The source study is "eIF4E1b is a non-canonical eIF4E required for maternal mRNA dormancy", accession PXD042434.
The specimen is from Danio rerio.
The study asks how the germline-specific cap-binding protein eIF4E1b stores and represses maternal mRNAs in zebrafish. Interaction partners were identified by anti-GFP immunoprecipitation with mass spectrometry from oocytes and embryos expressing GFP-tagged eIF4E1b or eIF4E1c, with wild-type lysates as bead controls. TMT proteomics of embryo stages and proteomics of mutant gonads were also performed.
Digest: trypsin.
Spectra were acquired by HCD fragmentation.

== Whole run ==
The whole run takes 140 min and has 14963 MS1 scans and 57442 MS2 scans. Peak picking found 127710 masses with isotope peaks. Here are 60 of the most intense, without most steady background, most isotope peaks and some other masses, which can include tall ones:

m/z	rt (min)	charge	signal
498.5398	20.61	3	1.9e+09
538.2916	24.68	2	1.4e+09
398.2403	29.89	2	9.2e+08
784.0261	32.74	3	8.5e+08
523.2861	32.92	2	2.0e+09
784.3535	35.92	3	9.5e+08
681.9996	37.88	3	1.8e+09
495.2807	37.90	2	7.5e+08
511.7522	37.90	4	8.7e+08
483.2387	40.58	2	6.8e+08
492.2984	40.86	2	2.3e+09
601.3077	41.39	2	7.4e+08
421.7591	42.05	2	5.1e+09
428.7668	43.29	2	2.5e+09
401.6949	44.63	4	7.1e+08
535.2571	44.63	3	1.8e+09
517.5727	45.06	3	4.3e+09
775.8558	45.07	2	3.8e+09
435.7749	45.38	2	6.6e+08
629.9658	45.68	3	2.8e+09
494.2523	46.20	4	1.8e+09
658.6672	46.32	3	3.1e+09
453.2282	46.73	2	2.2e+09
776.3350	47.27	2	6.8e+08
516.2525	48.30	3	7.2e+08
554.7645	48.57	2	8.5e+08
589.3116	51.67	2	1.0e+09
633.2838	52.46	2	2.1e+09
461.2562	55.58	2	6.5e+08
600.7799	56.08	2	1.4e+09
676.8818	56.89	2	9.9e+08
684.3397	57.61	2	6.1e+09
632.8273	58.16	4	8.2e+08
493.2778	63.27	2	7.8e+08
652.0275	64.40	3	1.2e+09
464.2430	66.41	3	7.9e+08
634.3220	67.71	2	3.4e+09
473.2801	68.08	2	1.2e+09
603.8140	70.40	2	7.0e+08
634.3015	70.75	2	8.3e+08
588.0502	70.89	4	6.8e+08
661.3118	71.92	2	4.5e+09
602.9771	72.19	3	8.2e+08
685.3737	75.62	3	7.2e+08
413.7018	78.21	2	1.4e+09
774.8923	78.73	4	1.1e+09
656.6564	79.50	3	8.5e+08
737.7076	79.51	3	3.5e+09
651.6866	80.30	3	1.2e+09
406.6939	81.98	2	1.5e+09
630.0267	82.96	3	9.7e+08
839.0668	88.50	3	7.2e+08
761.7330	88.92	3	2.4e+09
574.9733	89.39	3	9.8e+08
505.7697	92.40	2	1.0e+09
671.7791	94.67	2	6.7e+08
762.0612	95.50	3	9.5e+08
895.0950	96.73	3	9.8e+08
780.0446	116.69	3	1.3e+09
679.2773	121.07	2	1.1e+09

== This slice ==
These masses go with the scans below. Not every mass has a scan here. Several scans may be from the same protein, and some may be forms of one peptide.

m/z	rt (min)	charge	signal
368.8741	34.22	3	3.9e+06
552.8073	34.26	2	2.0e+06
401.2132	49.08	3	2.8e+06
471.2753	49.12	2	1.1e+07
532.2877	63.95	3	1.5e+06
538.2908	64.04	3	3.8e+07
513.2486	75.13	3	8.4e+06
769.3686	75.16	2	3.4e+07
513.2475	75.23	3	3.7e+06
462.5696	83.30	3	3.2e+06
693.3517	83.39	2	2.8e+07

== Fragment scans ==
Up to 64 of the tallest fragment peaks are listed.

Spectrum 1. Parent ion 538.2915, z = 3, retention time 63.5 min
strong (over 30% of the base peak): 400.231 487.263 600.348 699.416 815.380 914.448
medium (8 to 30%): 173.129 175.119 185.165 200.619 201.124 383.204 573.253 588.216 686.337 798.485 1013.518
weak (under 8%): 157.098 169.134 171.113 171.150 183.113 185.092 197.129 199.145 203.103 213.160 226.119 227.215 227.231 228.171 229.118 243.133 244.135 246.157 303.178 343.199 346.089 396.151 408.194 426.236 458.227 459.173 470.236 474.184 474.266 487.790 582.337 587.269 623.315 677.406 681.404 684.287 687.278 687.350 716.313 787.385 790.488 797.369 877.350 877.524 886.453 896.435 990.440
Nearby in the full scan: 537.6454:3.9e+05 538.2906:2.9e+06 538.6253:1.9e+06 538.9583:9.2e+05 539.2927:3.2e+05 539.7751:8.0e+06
Peak identities: 175.119: y1; 303.178: y2; 400.231: y3; 200.619: y3++; 487.263: y4; 244.135: y4++; 600.348: y5; 699.416: y6; 798.485: y7; 228.171: b2; 343.199: b3; 458.227: b4; 573.253: b5; 686.337: b6; 815.380: b7; 408.194: b7++; 914.448: b8; 1013.518: b9; 383.204: y3-NH3; 470.236: y4-NH3; 582.337: y5-H2O; 681.404: y6-H2O; 797.369: b7-H2O; 896.435: b8-H2O; 787.385: a7; 886.453: a8; 157.098: internal SP-CO; 171.150: internal VV-CO; 173.129: internal LS-CO; 183.113: internal LS-H2O; 185.092: internal SP; 185.165: internal VL-CO; 199.145: internal VV; 201.124: internal LS; 213.160: internal VL; 226.119: internal PQ; 229.118: internal DL; 243.133: internal LE; 346.089: internal DDD; 426.236: internal LSPQ; 459.173: internal DDDL; 474.184: internal KDDD
Ranking:
1. VKDDDLEVVLSPQR (0.99)
Protein: Eukaryotic translation initiation factor 4E transporter isoform X1 (eif4enif1, A0AC58JRD3)

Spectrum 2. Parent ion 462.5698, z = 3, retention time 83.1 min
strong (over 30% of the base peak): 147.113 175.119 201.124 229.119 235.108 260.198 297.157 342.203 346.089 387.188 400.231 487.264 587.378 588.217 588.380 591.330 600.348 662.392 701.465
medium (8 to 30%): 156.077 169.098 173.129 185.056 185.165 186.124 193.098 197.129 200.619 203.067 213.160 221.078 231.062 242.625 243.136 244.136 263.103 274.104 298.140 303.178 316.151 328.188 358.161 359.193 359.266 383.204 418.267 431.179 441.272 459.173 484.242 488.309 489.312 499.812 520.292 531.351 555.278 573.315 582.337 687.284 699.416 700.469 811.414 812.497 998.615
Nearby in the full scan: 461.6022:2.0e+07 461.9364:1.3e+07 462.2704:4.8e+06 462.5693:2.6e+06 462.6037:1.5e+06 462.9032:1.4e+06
Against scan 1, this peptide measures about 227.17 Da lighter. Shared peaks include that scan's y1, y2, y3, y3++, y4, y4++, y5 and y6. Shifted by that mass: scan 1's b4 to 231.062 (b2 here), b5 to 346.089 (b3 here), b6 to 459.173 (b4 here), b7 to 588.217 (b5 here), b8 to 687.284 (b6 here).
Peak identities: 175.119: y1; 303.178: y2; 400.231: y3; 200.619: y3++; 487.264: y4; 244.136: y4++; 600.348: y5; 699.416: y6; 231.062: b2; 346.089: b3; 459.173: b4; 588.217: b5; 687.284: b6; 383.204: y3-NH3; 582.337: y5-H2O; 203.067: a2; 431.179: a4; 328.188: internal EVV; 342.203: internal LEV; 358.161: internal DLE; 441.272: internal LEVV
Ranking:
1. DDDLEVVLSPQR (0.99)
Protein: Eukaryotic translation initiation factor 4E transporter isoform X1 (eif4enif1, A0AC58JRD3)
Probable co-eluting peptide: ISDAPAQIVEVLK, 3+, precursor 461.60. Ions: 147.113: y1; 201.124: b2; 260.198: y2; 316.151: b3; 359.266: y3; 387.188: b4; 484.242: b5; 488.309: y4; 555.278: b6; 587.378: y5

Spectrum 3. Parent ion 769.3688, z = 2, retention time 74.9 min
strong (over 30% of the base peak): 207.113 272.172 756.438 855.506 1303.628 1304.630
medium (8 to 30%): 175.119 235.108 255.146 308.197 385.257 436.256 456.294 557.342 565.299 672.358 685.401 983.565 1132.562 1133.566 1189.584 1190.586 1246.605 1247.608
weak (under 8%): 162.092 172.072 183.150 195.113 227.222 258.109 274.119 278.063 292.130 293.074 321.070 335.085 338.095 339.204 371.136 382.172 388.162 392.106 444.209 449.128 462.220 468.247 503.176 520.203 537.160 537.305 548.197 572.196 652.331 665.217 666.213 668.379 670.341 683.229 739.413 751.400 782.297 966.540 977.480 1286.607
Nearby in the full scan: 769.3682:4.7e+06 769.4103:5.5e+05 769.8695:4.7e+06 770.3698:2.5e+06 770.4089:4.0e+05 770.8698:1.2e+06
Peak identities: 175.119: y1; 272.172: y2; 385.257: y3; 456.294: y4; 557.342: y5; 685.401: y6; 756.438: y7; 855.506: y8; 983.565: y9; 1132.562: y10; 1189.584: y11; 1246.605: y12; 1303.628: y13; 235.108: b2; 292.130: b3; 683.229: b7; 782.297: b8; 255.146: y2-NH3; 668.379: y6-NH3; 739.413: y7-NH3; 966.540: y9-NH3; 1286.607: y13-NH3; 274.119: b3-H2O; 388.162: b5-H2O; 537.160: b6-H2O; 665.217: b7-H2O; 207.113: a2; 172.072: internal GGG; 278.063: internal C[+45.9877]Q; 321.070: internal GGGC[+45.9877]; 335.085: internal GC[+45.9877]Q; 392.106: internal GGC[+45.9877]Q; 1133.566: y10 13C; 1190.586: y11 13C; 1247.608: y12 13C; 1304.630: y13 13C
Ranking:
1. SFGGGC[+45.9877]QVAQTALPR (0.90)
Protein: Eukaryotic translation initiation factor 4E transporter isoform X1 (eif4enif1, A0AC58JRD3)

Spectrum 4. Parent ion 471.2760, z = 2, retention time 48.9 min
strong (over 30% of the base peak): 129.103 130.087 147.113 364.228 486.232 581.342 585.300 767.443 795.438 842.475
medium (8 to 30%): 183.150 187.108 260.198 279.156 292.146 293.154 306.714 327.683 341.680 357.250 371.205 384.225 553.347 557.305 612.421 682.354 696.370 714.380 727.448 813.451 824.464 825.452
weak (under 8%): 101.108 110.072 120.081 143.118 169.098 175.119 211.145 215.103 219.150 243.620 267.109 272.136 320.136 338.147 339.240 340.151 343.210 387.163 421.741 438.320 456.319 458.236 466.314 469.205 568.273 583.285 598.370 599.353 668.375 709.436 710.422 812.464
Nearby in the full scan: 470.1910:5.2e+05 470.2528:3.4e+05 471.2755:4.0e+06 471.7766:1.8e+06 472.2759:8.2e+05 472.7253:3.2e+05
Peak identities: 147.113: y1; 260.198: y2; 357.250: y3; 456.319: y4; 612.421: y5; 306.714: y5++; 727.448: y6; 364.228: y6++; 842.475: y7; 421.741: y7++; 215.103: b2; 486.232: b4; 243.620: b4++; 585.300: b5; 293.154: b5++; 682.354: b6; 341.680: b6++; 795.438: b7; 129.103: y1-H2O; 130.087: y1-NH3; 339.240: y3-H2O; 709.436: y6-H2O; 710.422: y6-NH3; 824.464: y7-H2O; 825.452: y7-NH3; 469.205: b4-NH3; 568.273: b5-NH3; 187.108: a2; 458.236: a4; 557.305: a5; 767.443: a7; 183.150: internal PL-CO; 211.145: internal PL; 272.136: internal DR; 371.205: internal DRV; 387.163: internal DDR; 466.314: internal RVPL; 101.108: immonium K
Ranking:
1. VDDRVPLK (0.99)
Protein: Eukaryotic translation initiation factor 4E transporter isoform X1 (eif4enif1, A0AC58JRD3)

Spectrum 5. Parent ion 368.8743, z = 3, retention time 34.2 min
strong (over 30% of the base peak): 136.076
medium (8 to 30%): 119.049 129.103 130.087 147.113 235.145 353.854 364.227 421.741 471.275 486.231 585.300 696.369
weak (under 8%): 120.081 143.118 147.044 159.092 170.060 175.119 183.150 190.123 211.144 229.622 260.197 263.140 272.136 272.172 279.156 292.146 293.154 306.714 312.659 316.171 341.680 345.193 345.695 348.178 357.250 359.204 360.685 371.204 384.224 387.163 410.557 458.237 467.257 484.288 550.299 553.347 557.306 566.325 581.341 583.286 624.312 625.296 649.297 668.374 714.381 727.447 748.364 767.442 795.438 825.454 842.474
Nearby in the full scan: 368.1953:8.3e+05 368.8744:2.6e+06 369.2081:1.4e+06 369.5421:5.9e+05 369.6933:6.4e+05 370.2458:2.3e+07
Relative to scan 4, the neutral mass is about 163.06 Da heavier. The peaks in common include scan 4's y1, y2, y3, y5++, y6, y6++, y7 and y7++. Moved by the same mass: scan 4's b4 to 649.297 (b5 here), b5 to 748.364 (b6 here).
Peak identities: 147.113: y1; 260.197: y2; 357.250: y3; 306.714: y5++; 727.447: y6; 364.227: y6++; 842.474: y7; 421.741: y7++; 471.275: y8++; 263.140: b2; 649.297: b5; 748.364: b6; 129.103: y1-H2O; 130.087: y1-NH3; 825.454: y7-NH3; 235.145: a2; 183.150: internal PL-CO; 211.144: internal PL; 272.136: internal DR; 371.204: internal DRV; 387.163: internal DDR; 486.231: internal VDDR; 136.076: immonium Y
Ranking:
1. YVDDRVPLK (0.99)
Protein: Eukaryotic translation initiation factor 4E transporter isoform X1 (eif4enif1, A0AC58JRD3)

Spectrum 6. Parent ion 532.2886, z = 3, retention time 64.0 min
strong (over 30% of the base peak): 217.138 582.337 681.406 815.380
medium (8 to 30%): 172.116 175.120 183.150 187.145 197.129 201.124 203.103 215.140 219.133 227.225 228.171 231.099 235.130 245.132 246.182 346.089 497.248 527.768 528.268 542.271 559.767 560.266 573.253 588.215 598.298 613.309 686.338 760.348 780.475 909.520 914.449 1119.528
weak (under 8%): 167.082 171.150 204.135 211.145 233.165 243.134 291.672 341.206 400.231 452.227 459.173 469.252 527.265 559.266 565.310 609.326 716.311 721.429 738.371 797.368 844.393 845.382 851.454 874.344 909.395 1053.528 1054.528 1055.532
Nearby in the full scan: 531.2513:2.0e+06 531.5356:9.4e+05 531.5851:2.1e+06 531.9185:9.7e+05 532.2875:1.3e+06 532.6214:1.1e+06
Against scan 1, this peptide measures about 18.01 Da lighter. The peaks in common include scan 1's b2, b5, b6, b7, b8, y1 and y3. Moved by the same mass, divided by the ion's charge: scan 1's y4 to 469.252, y4++ to 235.130, y5 to 582.337, y6 to 681.406, y7 to 780.475.
Peak identities: 175.120: y1; 400.231: y3; 469.252: y4; 235.130: y4++; 582.337: y5; 291.672: y5++; 681.406: y6; 341.206: y6++; 780.475: y7; 909.520: y8; 228.171: b2; 573.253: b5; 686.338: b6; 815.380: b7; 914.449: b8; 452.227: y4-NH3; 565.310: y5-NH3; 211.145: b2-NH3; 797.368: b7-H2O; 167.082: internal S[-18.0106]P; 215.140: internal LE-CO; 243.134: internal LE; 346.089: internal DDD; 459.173: internal DDDL
Ranking:
1. VKDDDLEVVLS[-18.0106]PQR (0.90)
Protein: Eukaryotic translation initiation factor 4E transporter isoform X1 (eif4enif1, A0AC58JRD3)

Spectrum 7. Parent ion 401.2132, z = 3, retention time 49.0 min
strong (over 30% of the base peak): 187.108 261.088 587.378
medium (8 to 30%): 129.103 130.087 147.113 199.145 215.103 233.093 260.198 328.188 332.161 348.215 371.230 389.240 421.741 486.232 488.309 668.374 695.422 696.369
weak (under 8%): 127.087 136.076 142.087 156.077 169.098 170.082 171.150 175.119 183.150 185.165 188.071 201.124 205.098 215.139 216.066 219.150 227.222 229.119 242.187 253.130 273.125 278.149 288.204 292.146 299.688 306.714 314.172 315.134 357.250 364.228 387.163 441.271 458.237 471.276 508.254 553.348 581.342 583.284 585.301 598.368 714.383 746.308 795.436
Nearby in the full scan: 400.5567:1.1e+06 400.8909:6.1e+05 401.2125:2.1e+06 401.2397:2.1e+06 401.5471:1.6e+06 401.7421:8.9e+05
Against scan 5, this peptide measures about 97.02 Da heavier. The peaks in common include that scan's y1, y2, y3, y5++, y6++, y7++ and y8++. Shifted by that mass: that scan's b5 to 746.308 (b6 here).
Peak identities: 147.113: y1; 260.198: y2; 357.250: y3; 306.714: y5++; 364.228: y6++; 421.741: y7++; 471.276: y8++; 261.088: b2; 746.308: b6; 129.103: y1-H2O; 130.087: y1-NH3; 242.187: y2-H2O; 233.093: a2; 332.161: a3; 387.163: internal DDR; 486.232: internal VDDR; 136.076: immonium Y
Ranking:
1. D[-18.0106]YVDDRVPLK (0.90)
Protein: Eukaryotic translation initiation factor 4E transporter isoform X1 (eif4enif1, A0AC58JRD3)

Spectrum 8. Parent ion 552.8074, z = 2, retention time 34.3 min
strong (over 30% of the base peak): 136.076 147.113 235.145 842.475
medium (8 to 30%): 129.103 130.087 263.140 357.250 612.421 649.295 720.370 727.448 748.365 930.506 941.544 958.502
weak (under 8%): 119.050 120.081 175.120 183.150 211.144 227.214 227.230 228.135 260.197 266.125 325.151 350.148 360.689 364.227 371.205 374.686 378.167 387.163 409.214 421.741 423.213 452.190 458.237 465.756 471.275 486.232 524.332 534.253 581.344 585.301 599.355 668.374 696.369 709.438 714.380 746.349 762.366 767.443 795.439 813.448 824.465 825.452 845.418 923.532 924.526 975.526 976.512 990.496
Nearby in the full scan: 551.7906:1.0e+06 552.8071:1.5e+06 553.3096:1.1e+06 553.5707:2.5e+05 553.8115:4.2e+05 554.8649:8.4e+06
The same neutral mass as scan 5, in a different charge state and at about the same time. Recurring here: scan 5's y1, y2, y3, y6, y6++, y7, y7++ and y8++.
Peak identities: 147.113: y1; 260.197: y2; 357.250: y3; 612.421: y5; 727.448: y6; 364.227: y6++; 842.475: y7; 421.741: y7++; 941.544: y8; 471.275: y8++; 263.140: b2; 378.167: b3; 649.295: b5; 325.151: b5++; 748.365: b6; 374.686: b6++; 845.418: b7; 423.213: b7++; 958.502: b8; 129.103: y1-H2O; 130.087: y1-NH3; 709.438: y6-H2O; 824.465: y7-H2O; 825.452: y7-NH3; 923.532: y8-H2O; 924.526: y8-NH3; 235.145: a2; 720.370: a6; 930.506: a8; 183.150: internal PL-CO; 211.144: internal PL; 371.205: internal DRV; 387.163: internal DDR; 486.232: internal VDDR; 136.076: immonium Y
Ranking:
1. YVDDRVPLK (0.99)
Protein: Eukaryotic translation initiation factor 4E transporter isoform X1 (eif4enif1, A0AC58JRD3)

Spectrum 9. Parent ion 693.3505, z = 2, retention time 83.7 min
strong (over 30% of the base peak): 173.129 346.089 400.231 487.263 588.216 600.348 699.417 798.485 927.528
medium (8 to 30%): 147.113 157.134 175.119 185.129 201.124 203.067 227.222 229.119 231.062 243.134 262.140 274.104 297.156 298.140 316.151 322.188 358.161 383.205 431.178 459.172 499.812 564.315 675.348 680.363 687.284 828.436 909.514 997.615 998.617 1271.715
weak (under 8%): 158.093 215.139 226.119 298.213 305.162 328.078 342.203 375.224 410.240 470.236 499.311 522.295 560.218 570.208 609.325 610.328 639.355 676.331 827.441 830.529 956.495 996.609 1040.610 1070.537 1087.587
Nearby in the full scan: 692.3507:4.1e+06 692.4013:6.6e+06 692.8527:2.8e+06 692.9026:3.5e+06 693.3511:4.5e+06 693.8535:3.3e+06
Same neutral mass as scan 2, in a different charge state. Shared peaks include scan 2's b4, b5, b6, y1, y3, y4, y5 and y6.
Peak identities: 175.119: y1; 400.231: y3; 487.263: y4; 600.348: y5; 699.417: y6; 798.485: y7; 927.528: y8; 1040.610: y9; 231.062: b2; 346.089: b3; 459.172: b4; 588.216: b5; 687.284: b6; 158.093: y1-NH3; 383.205: y3-NH3; 470.236: y4-NH3; 909.514: y8-H2O; 328.078: b3-H2O; 570.208: b5-H2O; 203.067: a2; 431.178: a4; 560.218: a5; 215.139: internal LE-CO; 226.119: internal PQ; 229.119: internal DL; 243.134: internal LE; 342.203: internal LEV; 358.161: internal DLE
Ranking:
1. DDDLEVVLSPQR (0.99)
Protein: Eukaryotic translation initiation factor 4E transporter isoform X1 (eif4enif1, A0AC58JRD3)
Probable co-eluting peptide: SLNNQFASFIDK, 2+, precursor 692.35. Ions: 147.113: y1; 201.124: b2; 262.140: y2; 375.224: y3; 522.295: y4; 609.325: y5; 680.363: y6

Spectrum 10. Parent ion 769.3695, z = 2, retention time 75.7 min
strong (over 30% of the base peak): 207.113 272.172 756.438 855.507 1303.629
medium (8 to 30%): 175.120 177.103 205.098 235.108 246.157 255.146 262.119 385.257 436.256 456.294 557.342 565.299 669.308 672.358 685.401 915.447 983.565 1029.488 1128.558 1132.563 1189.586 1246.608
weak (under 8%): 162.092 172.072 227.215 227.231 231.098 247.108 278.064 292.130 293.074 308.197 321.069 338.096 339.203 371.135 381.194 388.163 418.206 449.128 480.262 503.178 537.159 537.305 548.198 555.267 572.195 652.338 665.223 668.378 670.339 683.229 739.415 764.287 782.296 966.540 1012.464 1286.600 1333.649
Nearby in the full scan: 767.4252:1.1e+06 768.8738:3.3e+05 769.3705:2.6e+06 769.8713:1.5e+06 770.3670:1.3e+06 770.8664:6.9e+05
Same precursor as scan 3. Shared peaks include scan 3's y6, y7, y8, y9, y10, y11, y12 and y13.
Peak identities: 175.120: y1; 272.172: y2; 385.257: y3; 456.294: y4; 557.342: y5; 685.401: y6; 756.438: y7; 855.507: y8; 983.565: y9; 1132.563: y10; 1189.586: y11; 1246.608: y12; 1303.629: y13; 235.108: b2; 292.130: b3; 683.229: b7; 782.296: b8; 255.146: y2-NH3; 668.378: y6-NH3; 739.415: y7-NH3; 966.540: y9-NH3; 1286.600: y13-NH3; 388.163: b5-H2O; 537.159: b6-H2O; 665.223: b7-H2O; 764.287: b8-H2O; 207.113: a2; 172.072: internal GGG; 177.103: internal FG-CO; 205.098: internal FG; 262.119: internal FGG; 278.064: internal C[+45.9877]Q; 321.069: internal GGGC[+45.9877]
Ranking:
1. SFGGGC[+45.9877]QVAQTALPR (0.90)
Protein: Eukaryotic translation initiation factor 4E transporter isoform X1 (eif4enif1, A0AC58JRD3)

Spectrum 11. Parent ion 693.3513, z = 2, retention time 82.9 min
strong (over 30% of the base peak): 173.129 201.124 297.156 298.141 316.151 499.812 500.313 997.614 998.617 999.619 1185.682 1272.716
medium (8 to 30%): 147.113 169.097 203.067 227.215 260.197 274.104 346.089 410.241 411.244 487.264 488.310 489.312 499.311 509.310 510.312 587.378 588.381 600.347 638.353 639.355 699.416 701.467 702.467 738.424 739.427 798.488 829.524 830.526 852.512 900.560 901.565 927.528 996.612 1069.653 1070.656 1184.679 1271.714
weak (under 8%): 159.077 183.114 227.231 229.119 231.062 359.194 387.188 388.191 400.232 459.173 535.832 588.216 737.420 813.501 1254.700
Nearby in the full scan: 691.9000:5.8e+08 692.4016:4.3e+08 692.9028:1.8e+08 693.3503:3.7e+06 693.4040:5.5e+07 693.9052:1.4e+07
The same neutral mass as scan 2, at another charge and at about the same time. Shared peaks include that scan's b2, b3, b4, b5, y3, y4, y5 and y6.
Peak identities: 400.232: y3; 487.264: y4; 600.347: y5; 699.416: y6; 798.488: y7; 927.528: y8; 231.062: b2; 346.089: b3; 459.173: b4; 588.216: b5; 203.067: a2
Ranking:
1. DDDLEVVLSPQR (0.90)
Protein: Eukaryotic translation initiation factor 4E transporter isoform X1 (eif4enif1, A0AC58JRD3)
Probable co-eluting peptide: ISDAPAQIVEVLK, 2+, precursor 691.90. Ions: 147.113: y1; 201.124: b2; 260.197: y2; 316.151: b3; 387.188: b4; 488.310: y4; 587.378: y5; 996.612: y9

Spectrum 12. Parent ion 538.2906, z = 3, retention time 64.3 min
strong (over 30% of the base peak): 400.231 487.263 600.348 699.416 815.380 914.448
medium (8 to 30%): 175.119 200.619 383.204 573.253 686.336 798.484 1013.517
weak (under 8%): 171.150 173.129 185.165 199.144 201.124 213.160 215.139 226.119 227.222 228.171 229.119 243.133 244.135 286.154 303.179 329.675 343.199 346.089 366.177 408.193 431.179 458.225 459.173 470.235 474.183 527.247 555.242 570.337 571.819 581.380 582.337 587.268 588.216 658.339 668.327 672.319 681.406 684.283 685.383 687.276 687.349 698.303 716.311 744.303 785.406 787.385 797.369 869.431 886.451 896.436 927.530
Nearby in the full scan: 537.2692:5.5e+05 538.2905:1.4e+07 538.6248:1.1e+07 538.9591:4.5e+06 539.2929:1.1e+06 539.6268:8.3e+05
Same precursor as scan 1. Recurring here: that scan's y2, y3, y3++, y4, y4++, y5, y6 and y7.
Peak identities: 175.119: y1; 303.179: y2; 400.231: y3; 200.619: y3++; 487.263: y4; 244.135: y4++; 600.348: y5; 699.416: y6; 798.484: y7; 927.530: y8; 228.171: b2; 343.199: b3; 458.225: b4; 573.253: b5; 686.336: b6; 815.380: b7; 408.193: b7++; 914.448: b8; 1013.517: b9; 286.154: y2-NH3; 383.204: y3-NH3; 470.235: y4-NH3; 582.337: y5-H2O; 681.406: y6-H2O; 555.242: b5-H2O; 668.327: b6-H2O; 797.369: b7-H2O; 896.436: b8-H2O; 658.339: a6; 787.385: a7; 886.451: a8; 171.150: internal VV-CO; 173.129: internal LS-CO; 185.165: internal VL-CO; 199.144: internal VV; 201.124: internal LS; 213.160: internal VL; 215.139: internal LE-CO; 226.119: internal PQ; 229.119: internal DL; 243.133: internal LE; 346.089: internal DDD; 459.173: internal DDDL; 474.183: internal KDDD
Ranking:
1. VKDDDLEVVLSPQR (0.99)
Protein: Eukaryotic translation initiation factor 4E transporter isoform X1 (eif4enif1, A0AC58JRD3)

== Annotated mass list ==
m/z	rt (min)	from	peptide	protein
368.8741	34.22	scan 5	YVDDRVPLK	eif4enif1
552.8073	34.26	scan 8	YVDDRVPLK	eif4enif1
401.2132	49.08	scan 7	D[-18.0106]YVDDRVPLK	eif4enif1
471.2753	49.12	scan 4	VDDRVPLK	eif4enif1
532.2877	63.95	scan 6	VKDDDLEVVLS[-18.0106]PQR	eif4enif1
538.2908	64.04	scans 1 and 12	VKDDDLEVVLSPQR	eif4enif1
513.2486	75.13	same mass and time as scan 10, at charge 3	SFGGGC[+45.9877]QVAQTALPR	eif4enif1
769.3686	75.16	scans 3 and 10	SFGGGC[+45.9877]QVAQTALPR	eif4enif1
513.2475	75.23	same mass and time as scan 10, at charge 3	SFGGGC[+45.9877]QVAQTALPR	eif4enif1
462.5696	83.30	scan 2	DDDLEVVLSPQR	eif4enif1
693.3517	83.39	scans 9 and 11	DDDLEVVLSPQR	eif4enif1

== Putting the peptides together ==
- Scans 1, 2, 3, 4, 5, 6, 7, 8, 9, 10, 11 and 12: 6 peptides of Eukaryotic translation initiation factor 4E transporter isoform X1 (eif4enif1, A0AC58JRD3). These scans cover residues 81-90, 100-113 and 115-129 of its 944 residues.